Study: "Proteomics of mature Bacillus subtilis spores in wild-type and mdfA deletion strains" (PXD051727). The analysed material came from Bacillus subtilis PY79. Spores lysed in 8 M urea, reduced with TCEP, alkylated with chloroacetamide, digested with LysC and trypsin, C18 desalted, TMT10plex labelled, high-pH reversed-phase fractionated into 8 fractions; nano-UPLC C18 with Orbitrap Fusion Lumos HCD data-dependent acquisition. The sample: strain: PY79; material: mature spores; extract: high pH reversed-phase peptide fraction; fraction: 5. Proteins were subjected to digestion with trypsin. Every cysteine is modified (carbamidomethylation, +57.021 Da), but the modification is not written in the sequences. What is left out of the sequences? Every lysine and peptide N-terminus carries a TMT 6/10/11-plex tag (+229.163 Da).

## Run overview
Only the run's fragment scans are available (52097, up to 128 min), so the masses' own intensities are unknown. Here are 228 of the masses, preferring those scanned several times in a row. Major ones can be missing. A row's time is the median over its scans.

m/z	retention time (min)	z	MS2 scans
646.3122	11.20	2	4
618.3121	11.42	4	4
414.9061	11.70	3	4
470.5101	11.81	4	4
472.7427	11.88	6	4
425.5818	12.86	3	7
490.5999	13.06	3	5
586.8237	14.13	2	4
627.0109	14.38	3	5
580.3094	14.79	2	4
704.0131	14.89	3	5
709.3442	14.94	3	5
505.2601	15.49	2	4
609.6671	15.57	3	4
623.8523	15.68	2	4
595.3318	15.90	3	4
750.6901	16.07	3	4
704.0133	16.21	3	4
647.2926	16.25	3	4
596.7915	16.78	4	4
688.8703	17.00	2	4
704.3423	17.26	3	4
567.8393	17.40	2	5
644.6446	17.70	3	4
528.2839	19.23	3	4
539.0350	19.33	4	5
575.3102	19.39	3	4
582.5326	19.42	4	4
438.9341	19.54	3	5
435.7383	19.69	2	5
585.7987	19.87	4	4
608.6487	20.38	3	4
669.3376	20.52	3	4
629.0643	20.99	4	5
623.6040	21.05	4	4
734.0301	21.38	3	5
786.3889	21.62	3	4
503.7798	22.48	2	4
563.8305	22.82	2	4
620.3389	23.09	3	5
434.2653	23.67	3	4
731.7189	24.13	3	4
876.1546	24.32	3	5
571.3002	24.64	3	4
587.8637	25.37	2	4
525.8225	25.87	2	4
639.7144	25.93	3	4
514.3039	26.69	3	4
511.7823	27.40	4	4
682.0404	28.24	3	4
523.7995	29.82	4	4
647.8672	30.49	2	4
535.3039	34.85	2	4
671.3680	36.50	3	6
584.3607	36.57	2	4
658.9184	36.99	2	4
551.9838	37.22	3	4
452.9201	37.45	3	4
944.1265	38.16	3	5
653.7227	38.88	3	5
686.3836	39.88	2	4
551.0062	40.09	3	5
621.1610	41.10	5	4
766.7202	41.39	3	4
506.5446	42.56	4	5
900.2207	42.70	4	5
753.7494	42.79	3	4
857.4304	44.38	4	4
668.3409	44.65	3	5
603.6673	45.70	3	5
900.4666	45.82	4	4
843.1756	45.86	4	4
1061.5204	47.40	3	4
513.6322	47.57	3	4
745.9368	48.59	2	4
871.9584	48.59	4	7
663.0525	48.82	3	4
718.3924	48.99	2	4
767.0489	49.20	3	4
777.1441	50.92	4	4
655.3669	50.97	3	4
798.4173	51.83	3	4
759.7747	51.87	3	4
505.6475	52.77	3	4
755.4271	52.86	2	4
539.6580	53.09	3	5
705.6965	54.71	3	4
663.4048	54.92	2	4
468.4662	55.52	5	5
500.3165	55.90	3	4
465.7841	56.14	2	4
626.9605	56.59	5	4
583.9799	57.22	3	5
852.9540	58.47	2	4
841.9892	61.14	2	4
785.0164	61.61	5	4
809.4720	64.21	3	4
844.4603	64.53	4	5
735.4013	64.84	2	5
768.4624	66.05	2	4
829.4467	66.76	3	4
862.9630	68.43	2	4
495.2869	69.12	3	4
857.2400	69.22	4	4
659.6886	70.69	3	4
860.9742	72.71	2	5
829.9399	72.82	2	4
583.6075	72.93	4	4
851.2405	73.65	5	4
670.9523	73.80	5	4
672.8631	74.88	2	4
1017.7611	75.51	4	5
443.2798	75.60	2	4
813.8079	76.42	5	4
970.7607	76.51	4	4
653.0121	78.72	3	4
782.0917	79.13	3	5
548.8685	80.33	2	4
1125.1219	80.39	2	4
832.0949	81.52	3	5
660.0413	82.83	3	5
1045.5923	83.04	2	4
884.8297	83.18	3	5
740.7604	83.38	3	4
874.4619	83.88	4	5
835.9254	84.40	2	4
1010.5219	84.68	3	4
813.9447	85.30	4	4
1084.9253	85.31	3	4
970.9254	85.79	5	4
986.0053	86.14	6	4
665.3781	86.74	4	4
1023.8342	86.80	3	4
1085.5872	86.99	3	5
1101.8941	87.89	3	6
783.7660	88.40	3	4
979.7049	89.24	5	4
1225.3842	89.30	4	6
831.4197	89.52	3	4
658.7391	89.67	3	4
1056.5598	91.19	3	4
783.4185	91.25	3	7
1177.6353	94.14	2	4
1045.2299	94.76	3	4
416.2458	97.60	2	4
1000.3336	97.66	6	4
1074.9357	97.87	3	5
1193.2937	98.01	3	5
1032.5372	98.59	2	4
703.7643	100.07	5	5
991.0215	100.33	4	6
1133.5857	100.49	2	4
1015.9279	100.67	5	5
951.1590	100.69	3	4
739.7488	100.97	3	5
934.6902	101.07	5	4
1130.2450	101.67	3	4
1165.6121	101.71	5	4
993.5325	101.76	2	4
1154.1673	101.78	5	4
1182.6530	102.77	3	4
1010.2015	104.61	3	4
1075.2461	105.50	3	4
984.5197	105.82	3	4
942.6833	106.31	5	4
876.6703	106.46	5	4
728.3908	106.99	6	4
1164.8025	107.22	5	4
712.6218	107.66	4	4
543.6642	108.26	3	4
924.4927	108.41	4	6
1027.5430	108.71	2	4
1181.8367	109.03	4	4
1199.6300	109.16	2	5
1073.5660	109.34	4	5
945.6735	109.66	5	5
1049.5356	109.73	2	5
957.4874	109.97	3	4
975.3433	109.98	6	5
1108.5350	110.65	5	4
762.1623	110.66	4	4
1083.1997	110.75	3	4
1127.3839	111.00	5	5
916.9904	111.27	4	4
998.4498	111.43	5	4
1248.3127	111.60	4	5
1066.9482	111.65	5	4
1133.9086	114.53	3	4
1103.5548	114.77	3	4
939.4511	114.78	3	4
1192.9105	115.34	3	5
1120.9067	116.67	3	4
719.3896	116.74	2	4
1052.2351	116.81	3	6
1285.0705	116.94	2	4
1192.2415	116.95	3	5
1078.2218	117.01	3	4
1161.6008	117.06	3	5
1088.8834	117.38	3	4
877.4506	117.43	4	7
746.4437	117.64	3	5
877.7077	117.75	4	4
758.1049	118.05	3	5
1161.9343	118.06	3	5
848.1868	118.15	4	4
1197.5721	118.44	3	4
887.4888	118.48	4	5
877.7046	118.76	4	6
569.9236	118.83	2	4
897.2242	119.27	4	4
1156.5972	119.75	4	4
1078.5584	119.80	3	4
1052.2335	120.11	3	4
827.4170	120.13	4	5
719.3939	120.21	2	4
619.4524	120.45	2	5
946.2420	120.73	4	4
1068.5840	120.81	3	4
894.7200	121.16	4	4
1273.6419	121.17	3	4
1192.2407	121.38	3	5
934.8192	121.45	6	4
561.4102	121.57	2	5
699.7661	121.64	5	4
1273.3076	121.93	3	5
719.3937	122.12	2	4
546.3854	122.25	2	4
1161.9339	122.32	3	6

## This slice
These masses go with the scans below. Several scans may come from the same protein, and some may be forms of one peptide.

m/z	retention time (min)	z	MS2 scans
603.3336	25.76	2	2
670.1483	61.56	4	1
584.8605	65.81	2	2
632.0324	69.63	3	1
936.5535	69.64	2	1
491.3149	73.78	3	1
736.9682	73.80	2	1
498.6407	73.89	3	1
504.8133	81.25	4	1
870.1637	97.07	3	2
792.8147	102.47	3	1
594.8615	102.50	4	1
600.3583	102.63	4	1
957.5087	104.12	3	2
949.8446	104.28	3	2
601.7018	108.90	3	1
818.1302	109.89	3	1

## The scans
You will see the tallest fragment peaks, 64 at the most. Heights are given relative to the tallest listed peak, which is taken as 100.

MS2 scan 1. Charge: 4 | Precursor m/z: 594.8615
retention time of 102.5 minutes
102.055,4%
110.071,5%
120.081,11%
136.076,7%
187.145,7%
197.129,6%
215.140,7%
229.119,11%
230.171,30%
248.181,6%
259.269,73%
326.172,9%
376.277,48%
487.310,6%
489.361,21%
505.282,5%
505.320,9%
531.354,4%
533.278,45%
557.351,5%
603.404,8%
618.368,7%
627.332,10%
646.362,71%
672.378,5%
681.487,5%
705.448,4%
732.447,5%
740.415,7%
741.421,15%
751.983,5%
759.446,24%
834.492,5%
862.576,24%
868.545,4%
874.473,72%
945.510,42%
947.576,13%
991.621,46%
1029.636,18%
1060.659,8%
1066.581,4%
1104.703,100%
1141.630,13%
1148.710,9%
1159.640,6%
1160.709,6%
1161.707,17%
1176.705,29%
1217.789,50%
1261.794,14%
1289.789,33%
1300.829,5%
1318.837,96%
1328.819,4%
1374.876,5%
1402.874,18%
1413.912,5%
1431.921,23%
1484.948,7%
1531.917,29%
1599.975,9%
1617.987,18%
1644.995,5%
Peptide call: SSELLDALTILEKEK
Reliability: 99%
Fragment ions:
imm(E) 102.055
internal-LT-CO 187.145
internal-LT-H2O 197.129
internal-LT 215.140
internal-LD 229.119
intact tag 230.171
y1 376.277
y2-H2O 487.310
a3 505.282
y2 505.320
b3 533.278
a4 618.368
b4 646.362
y9++ 751.983
b5 759.446
y3 862.576
b6 874.473
b7 945.510
y4 991.621
y5 1104.703
b9-H2O 1141.630
b9 1159.640
y6 1217.789
y7-H2O 1300.829
y7 1318.837
y8-H2O 1413.912
y8 1431.921
y9-H2O 1484.948
y10-H2O 1599.975
y10 1617.987

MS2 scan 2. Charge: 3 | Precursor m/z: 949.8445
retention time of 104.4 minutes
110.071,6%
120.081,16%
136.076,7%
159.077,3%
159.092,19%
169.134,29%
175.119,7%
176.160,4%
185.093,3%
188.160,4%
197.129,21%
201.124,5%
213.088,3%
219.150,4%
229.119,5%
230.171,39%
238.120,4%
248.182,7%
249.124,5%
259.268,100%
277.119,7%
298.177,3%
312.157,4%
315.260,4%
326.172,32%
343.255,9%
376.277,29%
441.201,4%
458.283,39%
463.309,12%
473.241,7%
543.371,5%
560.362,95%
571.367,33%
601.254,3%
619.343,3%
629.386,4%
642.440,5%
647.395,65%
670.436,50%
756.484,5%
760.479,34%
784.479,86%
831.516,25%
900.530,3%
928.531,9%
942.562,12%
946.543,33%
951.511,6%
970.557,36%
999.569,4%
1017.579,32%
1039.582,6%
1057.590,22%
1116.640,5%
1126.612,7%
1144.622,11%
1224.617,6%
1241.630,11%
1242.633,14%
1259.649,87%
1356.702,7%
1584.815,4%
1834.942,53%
Peptide call: IDIVNWSSDPVEFVAN(deam)ALSPSK
Reliability: 99%
Fragment ions:
imm(F) 120.081
imm(W) 159.092
internal-PV-CO 169.134
internal-SP 185.093
internal-PV 197.129
internal-LS 201.124
internal-DP 213.088
internal-DI 229.119
intact tag 230.171
internal-EF-CO 249.124
internal-EF 277.119
internal-LSP 298.177
internal-DPV 312.157
a1 315.260
internal-PVE 326.172
b1 343.255
y1 376.277
internal-DPVE 441.201
b2 458.283
y2 463.309
internal-PVEF 473.241
a3 543.371
y3 560.362
b3 571.367
y4-H2O 629.386
a4 642.440
y4 647.395
b4 670.436
a5 756.484
y5 760.479
b5 784.479
y6 831.516
y7-H2O 928.531
a6 942.562
y7 946.543
b6 970.557
y8-H2O 999.569
y8 1017.579
b7-H2O 1039.582
b7 1057.590
y9 1116.640
b8-H2O 1126.612
b8 1144.622
b9-H2O 1241.630
b9-NH3 1242.633
b9 1259.649
b10 1356.702
b12 1584.815

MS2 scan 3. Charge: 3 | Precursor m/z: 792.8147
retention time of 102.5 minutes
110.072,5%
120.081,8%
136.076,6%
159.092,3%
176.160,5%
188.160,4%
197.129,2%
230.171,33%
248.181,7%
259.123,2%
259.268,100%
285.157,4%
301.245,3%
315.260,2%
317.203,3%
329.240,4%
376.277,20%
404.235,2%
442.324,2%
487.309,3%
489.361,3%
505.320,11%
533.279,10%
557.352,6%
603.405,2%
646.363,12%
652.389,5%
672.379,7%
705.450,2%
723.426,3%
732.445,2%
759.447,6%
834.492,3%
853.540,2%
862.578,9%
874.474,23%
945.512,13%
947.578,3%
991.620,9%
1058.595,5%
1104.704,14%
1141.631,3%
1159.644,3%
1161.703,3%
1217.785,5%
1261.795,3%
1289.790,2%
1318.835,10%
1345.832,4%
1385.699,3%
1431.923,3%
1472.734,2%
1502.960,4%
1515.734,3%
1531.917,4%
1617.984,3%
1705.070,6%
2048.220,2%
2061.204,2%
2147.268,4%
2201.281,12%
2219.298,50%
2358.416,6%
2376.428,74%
The same neutral mass as scan 1, in a different charge state and at about the same time. The peaks in common include scan 1's y2, y3, y4, y5, y6, y7, y8 and y10.
Peptide call: SSELLDALTILEKEK
Reliability: 99%
Fragment ions:
intact tag 230.171
b1 317.203
y1 376.277
b2 404.235
y2-H2O 487.309
y2 505.320
b3 533.279
b4 646.363
b5 759.447
y3 862.578
b6 874.474
b7 945.512
y4 991.620
b8 1058.595
y5 1104.704
b9-H2O 1141.631
b9 1159.644
y6 1217.785
y7 1318.835
y8 1431.923
y9 1502.960
y10 1617.984
precursor 2376.428

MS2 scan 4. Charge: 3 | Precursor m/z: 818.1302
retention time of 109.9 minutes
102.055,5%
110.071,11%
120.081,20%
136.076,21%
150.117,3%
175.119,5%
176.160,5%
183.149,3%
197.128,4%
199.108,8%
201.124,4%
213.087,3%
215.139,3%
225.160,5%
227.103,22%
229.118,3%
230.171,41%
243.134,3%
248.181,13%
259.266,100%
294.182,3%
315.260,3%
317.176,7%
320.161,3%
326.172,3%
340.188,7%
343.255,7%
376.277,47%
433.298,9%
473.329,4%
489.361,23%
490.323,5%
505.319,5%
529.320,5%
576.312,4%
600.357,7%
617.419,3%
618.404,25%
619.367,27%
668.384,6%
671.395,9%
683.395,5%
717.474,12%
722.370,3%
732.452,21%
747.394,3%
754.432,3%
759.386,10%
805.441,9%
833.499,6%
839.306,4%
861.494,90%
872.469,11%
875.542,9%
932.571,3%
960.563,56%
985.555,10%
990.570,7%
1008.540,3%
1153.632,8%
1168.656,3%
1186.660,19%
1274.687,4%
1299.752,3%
Peptide call: LFEIEVPEIYDGTVELK
Reliability: 90%
Fragment ions:
imm(E) 102.055
imm(F) 120.081
imm(Y) 136.076
internal-VP 197.128
internal-PE-CO 199.108
internal-TV 201.124
internal-EI-CO 215.139
internal-PE 227.103
internal-EV 229.118
intact tag 230.171
internal-EI 243.134
a1 315.260
internal-EVP 326.172
internal-PEI 340.188
b1 343.255
y1 376.277
y2 489.361
b2 490.323
y3 618.404
b3 619.367
y4 717.474
b4 732.452
a5 833.499
b5 861.494
y6 875.542
a6 932.571
b6 960.563
y7 990.570
y8 1153.632
b8-H2O 1168.656
b8 1186.660
b9 1299.752

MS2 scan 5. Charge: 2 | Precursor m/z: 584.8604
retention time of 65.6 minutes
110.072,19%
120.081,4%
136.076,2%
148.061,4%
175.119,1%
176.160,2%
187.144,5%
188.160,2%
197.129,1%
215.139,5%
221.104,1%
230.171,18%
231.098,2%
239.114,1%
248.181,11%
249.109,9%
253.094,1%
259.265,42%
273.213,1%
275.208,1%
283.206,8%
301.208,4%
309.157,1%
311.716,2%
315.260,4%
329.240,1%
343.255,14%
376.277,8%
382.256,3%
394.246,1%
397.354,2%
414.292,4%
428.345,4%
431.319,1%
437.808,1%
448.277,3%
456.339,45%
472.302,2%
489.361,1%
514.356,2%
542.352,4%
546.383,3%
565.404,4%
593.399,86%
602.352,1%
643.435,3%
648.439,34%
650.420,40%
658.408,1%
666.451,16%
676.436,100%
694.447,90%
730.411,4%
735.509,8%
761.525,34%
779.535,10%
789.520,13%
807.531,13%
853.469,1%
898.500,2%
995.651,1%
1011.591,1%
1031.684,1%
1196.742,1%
Peptide call: LIHTLITE
Reliability: 99%
Fragment ions:
imm(H) 110.072
y1 148.061
internal-TL-CO 187.144
internal-TL-H2O 197.129
internal-TL 215.139
internal-HT-H2O 221.104
intact tag 230.171
y2-H2O 231.098
internal-HT 239.114
y2 249.109
a1 315.260
b1 343.255
a2 428.345
b2 456.339
a3 565.404
b3 593.399
a4 666.451
b4-H2O 676.436
b4 694.447
a5 779.535
b5-H2O 789.520
b5 807.531

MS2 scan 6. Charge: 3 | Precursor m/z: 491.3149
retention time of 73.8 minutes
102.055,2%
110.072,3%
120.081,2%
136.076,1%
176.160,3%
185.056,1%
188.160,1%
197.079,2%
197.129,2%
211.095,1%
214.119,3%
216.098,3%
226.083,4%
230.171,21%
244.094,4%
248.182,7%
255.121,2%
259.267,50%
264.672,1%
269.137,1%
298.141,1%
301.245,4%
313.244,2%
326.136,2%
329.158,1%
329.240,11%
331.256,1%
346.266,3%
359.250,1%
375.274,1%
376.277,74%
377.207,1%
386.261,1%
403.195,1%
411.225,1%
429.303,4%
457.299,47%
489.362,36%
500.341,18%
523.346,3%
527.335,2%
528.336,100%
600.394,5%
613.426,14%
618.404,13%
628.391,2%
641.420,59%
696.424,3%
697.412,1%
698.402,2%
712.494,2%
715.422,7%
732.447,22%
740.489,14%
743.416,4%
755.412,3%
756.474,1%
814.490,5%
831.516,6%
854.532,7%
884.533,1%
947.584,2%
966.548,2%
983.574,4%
Peptide call: VQAIVNELK
Reliability: 99%
Fragment ions:
imm(E) 102.055
internal-VN 214.119
internal-NE-CO 216.098
internal-NE-H2O 226.083
intact tag 230.171
internal-NE 244.094
a1 301.245
b1 329.240
y1-NH3 359.250
y1 376.277
a2 429.303
b2 457.299
y2 489.362
a3 500.341
b3 528.336
y3-H2O 600.394
a4 613.426
y3 618.404
b4 641.420
a5 712.494
y4-NH3 715.422
y4 732.447
b5 740.489
y5-NH3 814.490
y5 831.516
b6 854.532
b7-NH3 966.548
b7 983.574

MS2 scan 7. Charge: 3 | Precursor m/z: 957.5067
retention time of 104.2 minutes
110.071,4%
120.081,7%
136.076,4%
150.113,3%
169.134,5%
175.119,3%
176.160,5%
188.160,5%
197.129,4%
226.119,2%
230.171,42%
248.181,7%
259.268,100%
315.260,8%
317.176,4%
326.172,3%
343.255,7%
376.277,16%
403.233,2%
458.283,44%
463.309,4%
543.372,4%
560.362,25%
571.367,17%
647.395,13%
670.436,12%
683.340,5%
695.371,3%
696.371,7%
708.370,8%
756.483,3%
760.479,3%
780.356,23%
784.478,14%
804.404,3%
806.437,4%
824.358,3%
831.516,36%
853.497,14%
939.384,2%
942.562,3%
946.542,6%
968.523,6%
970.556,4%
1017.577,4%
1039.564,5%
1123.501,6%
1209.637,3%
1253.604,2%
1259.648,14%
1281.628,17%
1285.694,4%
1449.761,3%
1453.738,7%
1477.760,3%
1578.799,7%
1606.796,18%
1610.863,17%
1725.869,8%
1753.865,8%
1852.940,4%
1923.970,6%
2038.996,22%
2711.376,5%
Relative to scan 2, the neutral mass is about 22.99 Da heavier. The peaks in common include scan 2's b6, b9, y1, y2, y3, y4, y5 and y6.
Peptide call: IDIVNWSSDPVEFVANALSPSK plus an aluminium ion in place of three protons (+23.958 Da), site not determined
Reliability: 90%
Fragment ions:
imm(F) 120.081
intact tag 230.171
a1 315.260
b1 343.255
y1 376.277
b2 458.283
y2 463.309
a3 543.372
y3 560.362
b3 571.367
y4 647.395
b4 670.436
y11++ 708.370
a5 756.483
y5 760.479
b5 784.478
y13++ 806.437
y6 831.516
a6 942.562
b6 970.556
b9 1259.648

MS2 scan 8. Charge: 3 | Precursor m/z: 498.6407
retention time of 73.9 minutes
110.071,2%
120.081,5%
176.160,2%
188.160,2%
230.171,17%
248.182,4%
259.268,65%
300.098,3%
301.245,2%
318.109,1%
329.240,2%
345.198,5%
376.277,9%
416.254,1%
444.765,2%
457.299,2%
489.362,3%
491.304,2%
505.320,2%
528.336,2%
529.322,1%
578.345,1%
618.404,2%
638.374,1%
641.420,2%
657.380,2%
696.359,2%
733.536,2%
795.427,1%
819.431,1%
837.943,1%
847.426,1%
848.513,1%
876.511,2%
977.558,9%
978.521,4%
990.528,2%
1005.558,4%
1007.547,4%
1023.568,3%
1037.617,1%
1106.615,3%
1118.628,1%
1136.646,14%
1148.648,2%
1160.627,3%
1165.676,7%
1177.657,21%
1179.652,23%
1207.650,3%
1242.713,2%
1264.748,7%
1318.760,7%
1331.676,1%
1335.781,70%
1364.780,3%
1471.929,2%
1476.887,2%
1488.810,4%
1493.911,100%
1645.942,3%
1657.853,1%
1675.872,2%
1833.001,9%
Peptide call: none found

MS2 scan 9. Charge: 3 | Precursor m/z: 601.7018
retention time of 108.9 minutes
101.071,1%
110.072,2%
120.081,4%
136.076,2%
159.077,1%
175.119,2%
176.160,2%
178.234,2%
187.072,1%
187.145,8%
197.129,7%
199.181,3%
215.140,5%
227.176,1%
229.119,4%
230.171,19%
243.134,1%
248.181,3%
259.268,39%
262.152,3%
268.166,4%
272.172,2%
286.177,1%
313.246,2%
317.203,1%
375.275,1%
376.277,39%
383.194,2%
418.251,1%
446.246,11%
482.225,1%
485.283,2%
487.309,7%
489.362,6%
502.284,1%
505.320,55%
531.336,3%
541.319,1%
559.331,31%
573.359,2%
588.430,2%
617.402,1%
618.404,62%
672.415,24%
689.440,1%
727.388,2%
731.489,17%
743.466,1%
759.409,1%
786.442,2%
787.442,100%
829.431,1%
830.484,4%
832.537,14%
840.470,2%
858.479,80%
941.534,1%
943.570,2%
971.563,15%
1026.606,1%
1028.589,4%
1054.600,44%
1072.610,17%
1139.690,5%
Relative to scan 3, the neutral mass is about 573.34 Da lighter. The peaks in common include that scan's b1, y1 and y2.
Peptide call: SELLDALTILEK
Reliability: 99%
Fragment ions:
internal-DA-CO 159.077
internal-DA 187.072
internal-LT-CO 187.145
internal-LT-H2O 197.129
internal-LL-CO 199.181
internal-LT 215.140
internal-LL 227.176
internal-LD 229.119
intact tag 230.171
internal-EL 243.134
internal-ALT-H2O 268.166
internal-ALT 286.177
b1 317.203
y1 376.277
a2 418.251
b2 446.246
y2-H2O 487.309
y2 505.320
a3 531.336
b3-H2O 541.319
b3 559.331
y3 618.404
b4 672.415
y4 731.489
b5 787.442
a6 830.484
y5 832.537
b6-H2O 840.470
b6 858.479
a7 943.570
b7 971.563
b8-H2O 1054.600
b8 1072.610

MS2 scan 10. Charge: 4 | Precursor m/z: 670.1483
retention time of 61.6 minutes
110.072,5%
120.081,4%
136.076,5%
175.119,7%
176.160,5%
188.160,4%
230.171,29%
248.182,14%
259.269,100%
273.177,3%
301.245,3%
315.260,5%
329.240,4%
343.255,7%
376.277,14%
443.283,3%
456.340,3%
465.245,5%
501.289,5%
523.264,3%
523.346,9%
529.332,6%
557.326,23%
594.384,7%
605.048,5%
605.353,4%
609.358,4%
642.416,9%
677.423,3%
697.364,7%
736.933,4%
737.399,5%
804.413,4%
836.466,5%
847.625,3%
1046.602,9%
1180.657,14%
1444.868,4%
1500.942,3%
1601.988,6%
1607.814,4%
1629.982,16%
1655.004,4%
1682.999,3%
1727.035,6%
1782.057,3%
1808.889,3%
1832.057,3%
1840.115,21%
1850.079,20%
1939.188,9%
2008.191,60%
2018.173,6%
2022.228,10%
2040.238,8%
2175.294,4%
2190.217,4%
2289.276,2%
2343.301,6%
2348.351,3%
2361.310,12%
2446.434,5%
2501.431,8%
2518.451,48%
Peptide call: VGDKVEKGEPLVTLYANR with an M+2 precursor
Reliability: 99%
Fragment ions:
imm(Y) 136.076
y1 175.119
intact tag 230.171
a1 301.245
b1 329.240
b3 501.289
y4 523.264
y6 737.399
y7 836.466
y9 1046.602
b8 1500.942
a9 1601.988
b9 1629.982
b10 1727.035
b11 1840.115
b12 1939.188
b13-H2O 2022.228
b13 2040.238
y15 2175.294

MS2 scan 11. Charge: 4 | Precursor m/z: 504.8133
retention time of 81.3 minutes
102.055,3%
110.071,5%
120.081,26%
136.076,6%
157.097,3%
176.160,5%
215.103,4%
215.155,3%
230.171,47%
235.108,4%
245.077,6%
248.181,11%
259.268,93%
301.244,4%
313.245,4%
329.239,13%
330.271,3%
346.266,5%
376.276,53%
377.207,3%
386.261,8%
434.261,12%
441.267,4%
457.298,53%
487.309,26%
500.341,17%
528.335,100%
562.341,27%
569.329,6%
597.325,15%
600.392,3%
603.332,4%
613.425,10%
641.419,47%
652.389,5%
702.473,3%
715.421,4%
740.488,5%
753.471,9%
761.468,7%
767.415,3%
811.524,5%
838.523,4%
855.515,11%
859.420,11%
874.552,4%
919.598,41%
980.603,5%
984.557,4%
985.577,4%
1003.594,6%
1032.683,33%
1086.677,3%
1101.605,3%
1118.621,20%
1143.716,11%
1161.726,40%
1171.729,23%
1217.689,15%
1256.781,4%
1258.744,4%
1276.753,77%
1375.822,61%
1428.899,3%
Against scan 6, the neutral mass is about 544.30 Da heavier. The peaks in common include that scan's b1, b2, b3, b4, b5 and y1. Shifted by that mass: that scan's y4 to 1276.753 (y7 here), y5 to 1375.822 (y8 here).
Peptide call: VQAIVN(deam)ELKGEK
Reliability: 99%
Fragment ions:
imm(E) 102.055
internal-VN(deam) 215.103
intact tag 230.171
internal-N(deam)E 245.077
a1 301.244
b1 329.239
y1 376.276
b2 457.298
y2-H2O 487.309
a3 500.341
b3 528.335
y3 562.341
internal-ELK 600.392
a4 613.425
b4 641.419
internal-N(deam)ELK 715.421
b5 740.488
b6 855.515
y4 919.598
b7 984.557
y5 1032.683
y6-H2O 1143.716
y6 1161.726
y7-H2O 1258.744
y7 1276.753
y8 1375.822

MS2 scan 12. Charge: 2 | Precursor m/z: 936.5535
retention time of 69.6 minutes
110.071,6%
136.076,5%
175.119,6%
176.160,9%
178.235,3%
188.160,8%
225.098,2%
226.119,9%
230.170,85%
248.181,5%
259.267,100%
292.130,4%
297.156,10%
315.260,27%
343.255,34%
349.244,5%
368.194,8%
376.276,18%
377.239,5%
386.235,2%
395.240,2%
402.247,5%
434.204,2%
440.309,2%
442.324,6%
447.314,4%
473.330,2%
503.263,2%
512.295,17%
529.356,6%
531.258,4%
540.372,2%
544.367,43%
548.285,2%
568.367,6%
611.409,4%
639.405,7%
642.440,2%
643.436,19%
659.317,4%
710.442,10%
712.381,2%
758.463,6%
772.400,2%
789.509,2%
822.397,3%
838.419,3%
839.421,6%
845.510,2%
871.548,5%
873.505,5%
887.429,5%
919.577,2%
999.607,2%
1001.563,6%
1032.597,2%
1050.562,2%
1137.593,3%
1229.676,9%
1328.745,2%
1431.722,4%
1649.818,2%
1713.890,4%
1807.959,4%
Peptide call: LPQAAYQIDVPAK
Reliability: 99%
Fragment ions:
imm(Y) 136.076
intact tag 230.170
internal-PQA 297.156
a1 315.260
b1 343.255
internal-PQAA 368.194
y1 376.276
internal-QAAY 434.204
b2 440.309
y2 447.314
internal-PQAAY 531.258
a3 540.372
y3 544.367
b3 568.367
a4 611.409
b4 639.405
y4 643.436
internal-PQAAYQ 659.317
b5 710.442
y5 758.463
a6 845.510
y6 871.548
b6 873.505
y7 999.607
b7 1001.563
b9 1229.676
b10 1328.745

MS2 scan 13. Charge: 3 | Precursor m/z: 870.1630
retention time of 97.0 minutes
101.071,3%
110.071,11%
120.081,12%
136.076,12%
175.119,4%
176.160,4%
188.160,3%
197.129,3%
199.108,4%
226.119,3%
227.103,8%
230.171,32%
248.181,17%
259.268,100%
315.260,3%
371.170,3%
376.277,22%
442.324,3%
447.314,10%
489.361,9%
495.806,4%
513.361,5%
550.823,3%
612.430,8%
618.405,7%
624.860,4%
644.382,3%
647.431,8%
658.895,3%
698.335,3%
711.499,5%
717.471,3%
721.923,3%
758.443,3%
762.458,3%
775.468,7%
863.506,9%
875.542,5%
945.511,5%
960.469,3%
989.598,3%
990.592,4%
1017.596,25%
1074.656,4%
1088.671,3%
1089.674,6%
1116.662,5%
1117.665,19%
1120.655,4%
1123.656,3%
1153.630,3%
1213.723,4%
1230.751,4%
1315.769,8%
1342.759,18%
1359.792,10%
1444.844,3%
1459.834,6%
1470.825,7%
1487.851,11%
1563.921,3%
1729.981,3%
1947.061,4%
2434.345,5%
Relative to scan 4, this peptide measures about 156.10 Da heavier. The peaks in common include scan 4's y1, y2, y3, y4, y6 and y8. Shifted by that mass: that scan's b3 to 775.468 (b4 here), b5 to 1017.596 (b6 here), b6 to 1116.662 (b7 here), b8 to 1342.759 (b9 here).
Peptide call: RLFEIEVPEIYDGTVELK
Reliability: 99%
Fragment ions:
imm(F) 120.081
imm(Y) 136.076
intact tag 230.171
y1 376.277
y2 489.361
y3 618.405
y9-H2O++ 624.860
y4 717.471
b4-NH3 758.443
b4 775.468
y6 875.542
a6 989.598
b6 1017.596
a7 1088.671
b7 1116.662
y8 1153.630
b8 1213.723
b9 1342.759

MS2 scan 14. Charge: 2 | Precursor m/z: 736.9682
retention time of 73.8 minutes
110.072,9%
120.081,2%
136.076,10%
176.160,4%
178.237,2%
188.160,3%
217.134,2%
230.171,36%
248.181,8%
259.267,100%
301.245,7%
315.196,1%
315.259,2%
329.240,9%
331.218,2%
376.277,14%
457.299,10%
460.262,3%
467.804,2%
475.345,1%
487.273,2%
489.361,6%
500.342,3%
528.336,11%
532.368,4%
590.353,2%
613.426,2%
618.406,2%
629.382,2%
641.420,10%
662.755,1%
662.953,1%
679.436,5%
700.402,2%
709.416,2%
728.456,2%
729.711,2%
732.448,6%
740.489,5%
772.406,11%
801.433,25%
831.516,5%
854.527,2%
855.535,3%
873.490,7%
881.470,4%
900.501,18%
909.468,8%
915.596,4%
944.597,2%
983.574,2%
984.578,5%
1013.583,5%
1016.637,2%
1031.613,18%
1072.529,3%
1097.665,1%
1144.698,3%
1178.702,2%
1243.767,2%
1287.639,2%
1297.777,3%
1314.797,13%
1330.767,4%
Peptide call: VQAIVNELK with an M+1 precursor
Reliability: 99%
Fragment ions:
intact tag 230.171
a1 301.245
b1 329.240
y1 376.277
b2 457.299
y2 489.361
a3 500.342
b3 528.336
a4 613.426
y3 618.406
b4 641.420
y4 732.448
b5 740.489
y5 831.516
b6 854.527
b6 13C 855.535
y6 944.597
b7 983.574
b7 13C 984.578

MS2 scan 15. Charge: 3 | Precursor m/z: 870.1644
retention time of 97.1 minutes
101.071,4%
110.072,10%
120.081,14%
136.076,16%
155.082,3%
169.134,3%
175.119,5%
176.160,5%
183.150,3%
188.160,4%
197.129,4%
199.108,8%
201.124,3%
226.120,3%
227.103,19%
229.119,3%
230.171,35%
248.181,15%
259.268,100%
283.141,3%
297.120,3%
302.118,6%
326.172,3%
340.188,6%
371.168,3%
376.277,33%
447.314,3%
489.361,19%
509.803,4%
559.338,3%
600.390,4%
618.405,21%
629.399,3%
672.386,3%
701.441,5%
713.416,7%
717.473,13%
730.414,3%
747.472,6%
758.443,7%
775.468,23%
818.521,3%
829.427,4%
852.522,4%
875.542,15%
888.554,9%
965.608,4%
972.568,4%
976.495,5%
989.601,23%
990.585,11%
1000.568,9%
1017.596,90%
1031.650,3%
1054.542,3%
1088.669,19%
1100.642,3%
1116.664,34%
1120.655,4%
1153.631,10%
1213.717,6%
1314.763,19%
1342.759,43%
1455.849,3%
The same precursor as scan 13 and at about the same time. The peaks in common include scan 13's b8, b9, y1, y2, y3, y4, y6 and y8.
Peptide call: RLFEIEVPEIYDGTVELK
Reliability: 90%
Fragment ions:
imm(F) 120.081
imm(Y) 136.076
internal-VP-CO 169.134
internal-VP 197.129
internal-PE-CO 199.108
internal-TV 201.124
internal-PE 227.103
internal-EV 229.119
intact tag 230.171
internal-EVP 326.172
internal-PEI 340.188
y1 376.277
y2 489.361
y3-H2O 600.390
y3 618.405
b3-NH3 629.399
y4 717.473
a4 747.472
b4-NH3 758.443
b4 775.468
y5 818.521
y6 875.542
b5 888.554
y7-H2O 972.568
a6 989.601
b6-NH3 1000.568
b6 1017.596
a7 1088.669
b7 1116.664
y8 1153.631
b8 1213.717
a9 1314.763
b9 1342.759
b10 1455.849

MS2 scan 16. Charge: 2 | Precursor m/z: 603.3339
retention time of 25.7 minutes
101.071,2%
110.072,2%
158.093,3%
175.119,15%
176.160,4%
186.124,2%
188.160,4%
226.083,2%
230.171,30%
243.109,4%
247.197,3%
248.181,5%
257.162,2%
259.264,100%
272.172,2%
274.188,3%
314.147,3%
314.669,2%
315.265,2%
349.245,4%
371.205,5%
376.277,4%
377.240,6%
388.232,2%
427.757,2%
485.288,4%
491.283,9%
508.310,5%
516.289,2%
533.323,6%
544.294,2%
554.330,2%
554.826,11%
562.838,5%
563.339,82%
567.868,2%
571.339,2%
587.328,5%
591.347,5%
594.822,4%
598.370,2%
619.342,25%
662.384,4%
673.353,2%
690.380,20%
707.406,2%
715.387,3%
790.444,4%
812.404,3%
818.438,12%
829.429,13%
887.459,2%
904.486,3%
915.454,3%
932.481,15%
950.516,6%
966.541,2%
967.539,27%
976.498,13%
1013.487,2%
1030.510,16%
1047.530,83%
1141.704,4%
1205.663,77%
Peptide call: FNQAQNVR
Reliability: 99%
Fragment ions:
imm(Q) 101.071
y1-NH3 158.093
y1 175.119
intact tag 230.171
y2-NH3 257.162
y2 274.188
internal-NQA 314.147
a1 349.245
y3-NH3 371.205
b1 377.240
y3 388.232
b2 491.283
y4 516.289
y5 587.328
a3 591.347
precursor-NH3++ 594.822
b3 619.342
a4 662.384
b4-NH3 673.353
b4 690.380
y6 715.387
a5 790.444
y7-NH3 812.404
b5 818.438
y7 829.429
a6 904.486
b6-NH3 915.454
b6 932.481
precursor 1205.663

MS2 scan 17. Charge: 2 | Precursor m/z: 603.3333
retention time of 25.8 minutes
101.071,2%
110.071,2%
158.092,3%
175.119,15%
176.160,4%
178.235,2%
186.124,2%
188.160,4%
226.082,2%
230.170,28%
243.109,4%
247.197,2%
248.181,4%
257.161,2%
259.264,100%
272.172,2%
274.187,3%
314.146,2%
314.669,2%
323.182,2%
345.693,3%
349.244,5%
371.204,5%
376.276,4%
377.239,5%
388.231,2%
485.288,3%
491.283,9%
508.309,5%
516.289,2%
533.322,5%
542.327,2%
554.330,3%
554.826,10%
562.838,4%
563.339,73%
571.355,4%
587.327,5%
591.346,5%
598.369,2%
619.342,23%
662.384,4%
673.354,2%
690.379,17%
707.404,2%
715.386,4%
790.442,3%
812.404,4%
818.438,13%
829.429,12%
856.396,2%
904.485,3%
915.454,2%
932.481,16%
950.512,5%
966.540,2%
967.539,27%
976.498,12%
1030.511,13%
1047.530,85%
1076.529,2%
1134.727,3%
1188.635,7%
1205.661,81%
The same precursor as scan 16 and at about the same time. Recurring here: that scan's b6, y1, y2, y3, y4, y5, y6 and y7.
Peptide call: FNQAQNVR
Reliability: 99%
Fragment ions:
imm(Q) 101.071
y1-NH3 158.092
y1 175.119
intact tag 230.170
y2-NH3 257.161
y2 274.187
internal-NQA 314.146
a1 349.244
y3-NH3 371.204
b1 377.239
y3 388.231
b2 491.283
y4 516.289
y5 587.327
a3 591.346
b3 619.342
a4 662.384
b4-NH3 673.354
b4 690.379
y6 715.386
a5 790.442
y7-NH3 812.404
b5 818.438
y7 829.429
a6 904.485
b6-NH3 915.454
b6 932.481
precursor 1205.661

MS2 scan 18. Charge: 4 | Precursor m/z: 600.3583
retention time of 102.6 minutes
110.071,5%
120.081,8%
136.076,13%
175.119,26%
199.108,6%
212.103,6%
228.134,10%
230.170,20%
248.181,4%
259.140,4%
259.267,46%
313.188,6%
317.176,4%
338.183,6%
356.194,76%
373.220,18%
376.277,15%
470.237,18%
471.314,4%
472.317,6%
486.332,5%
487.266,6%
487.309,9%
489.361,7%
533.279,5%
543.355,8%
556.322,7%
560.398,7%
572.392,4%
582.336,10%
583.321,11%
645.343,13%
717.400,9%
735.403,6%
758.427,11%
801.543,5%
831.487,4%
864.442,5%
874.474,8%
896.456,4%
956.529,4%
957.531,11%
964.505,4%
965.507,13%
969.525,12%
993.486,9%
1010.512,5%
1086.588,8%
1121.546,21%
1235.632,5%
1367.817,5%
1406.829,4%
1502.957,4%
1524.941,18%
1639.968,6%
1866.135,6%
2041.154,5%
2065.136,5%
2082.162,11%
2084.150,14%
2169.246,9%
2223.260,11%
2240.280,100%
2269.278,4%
Peptide call: no confident match

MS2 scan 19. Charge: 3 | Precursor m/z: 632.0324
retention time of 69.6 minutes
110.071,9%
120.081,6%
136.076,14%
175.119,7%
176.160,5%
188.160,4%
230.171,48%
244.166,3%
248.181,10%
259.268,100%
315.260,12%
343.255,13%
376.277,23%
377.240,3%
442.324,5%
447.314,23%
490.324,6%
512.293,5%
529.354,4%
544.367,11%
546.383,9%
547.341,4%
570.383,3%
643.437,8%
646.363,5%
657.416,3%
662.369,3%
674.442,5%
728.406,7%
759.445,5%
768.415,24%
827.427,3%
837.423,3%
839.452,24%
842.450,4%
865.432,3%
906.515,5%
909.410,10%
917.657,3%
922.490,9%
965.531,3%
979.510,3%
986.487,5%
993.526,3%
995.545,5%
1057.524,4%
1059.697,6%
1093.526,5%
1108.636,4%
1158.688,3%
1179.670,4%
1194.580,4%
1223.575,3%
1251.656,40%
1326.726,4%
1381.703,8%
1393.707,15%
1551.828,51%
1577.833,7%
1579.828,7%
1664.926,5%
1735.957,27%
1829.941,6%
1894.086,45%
Relative to scan 12, this peptide measures about 21.98 Da heavier. The peaks in common include scan 12's b1, y1, y2, y3 and y4. Shifted by that mass: scan 12's b9 to 1251.656.
Peptide call: LPQAAYQIDVPAK plus a sodium ion in place of a proton (+21.982 Da), site not determined
Reliability: 90%
Fragment ions:
imm(Y) 136.076
intact tag 230.171
a1 315.260
b1 343.255
y1 376.277
y2 447.314
y3 544.367
y4 643.437
b9 1251.656
y10 1326.726
y12 1551.828
precursor 1894.086

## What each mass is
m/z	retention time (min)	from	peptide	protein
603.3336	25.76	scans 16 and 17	FNQAQNVR	nusA
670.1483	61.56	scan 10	VGDKVEKGEPLVTLYANR with an M+2 precursor	pdp
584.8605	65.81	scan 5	LIHTLITE	pdp
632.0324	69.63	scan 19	LPQAAYQIDVPAK + a sodium ion in place of a proton (+21.982 Da) (site open)	pdp
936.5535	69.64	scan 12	LPQAAYQIDVPAK	pdp
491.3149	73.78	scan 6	VQAIVNELK	nusA
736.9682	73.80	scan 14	VQAIVNELK with an M+1 precursor	nusA
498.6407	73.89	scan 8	no label	-
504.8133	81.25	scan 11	VQAIVN(deam)ELKGEK	nusA
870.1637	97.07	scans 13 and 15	RLFEIEVPEIYDGTVELK	nusA
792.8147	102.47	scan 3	SSELLDALTILEKEK	nusA
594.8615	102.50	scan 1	SSELLDALTILEKEK	nusA
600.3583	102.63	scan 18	no label	-
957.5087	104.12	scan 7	IDIVNWSSDPVEFVANALSPSK + an aluminium ion in place of three protons (+23.958 Da) (site open)	nusA
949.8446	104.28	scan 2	IDIVNWSSDPVEFVAN(deam)ALSPSK	nusA
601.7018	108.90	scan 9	SELLDALTILEK	nusA
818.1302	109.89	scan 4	LFEIEVPEIYDGTVELK	nusA

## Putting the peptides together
- Scans 1, 2, 3, 4, 6, 7, 9, 11, 13, 14, 15, 16 and 17: 8 peptides of Transcription termination/antitermination protein NusA (nusA, P32727). These scans cover residues 2-16, 39-46, 206-223 and 258-291 of its 371 residues.
- Scans 5, 10, 12 and 19: 3 peptides of Pyrimidine-nucleoside phosphorylase (pdp, P39142). These scans cover residues 329-341, 384-401 and 426-433 of its 433 residues.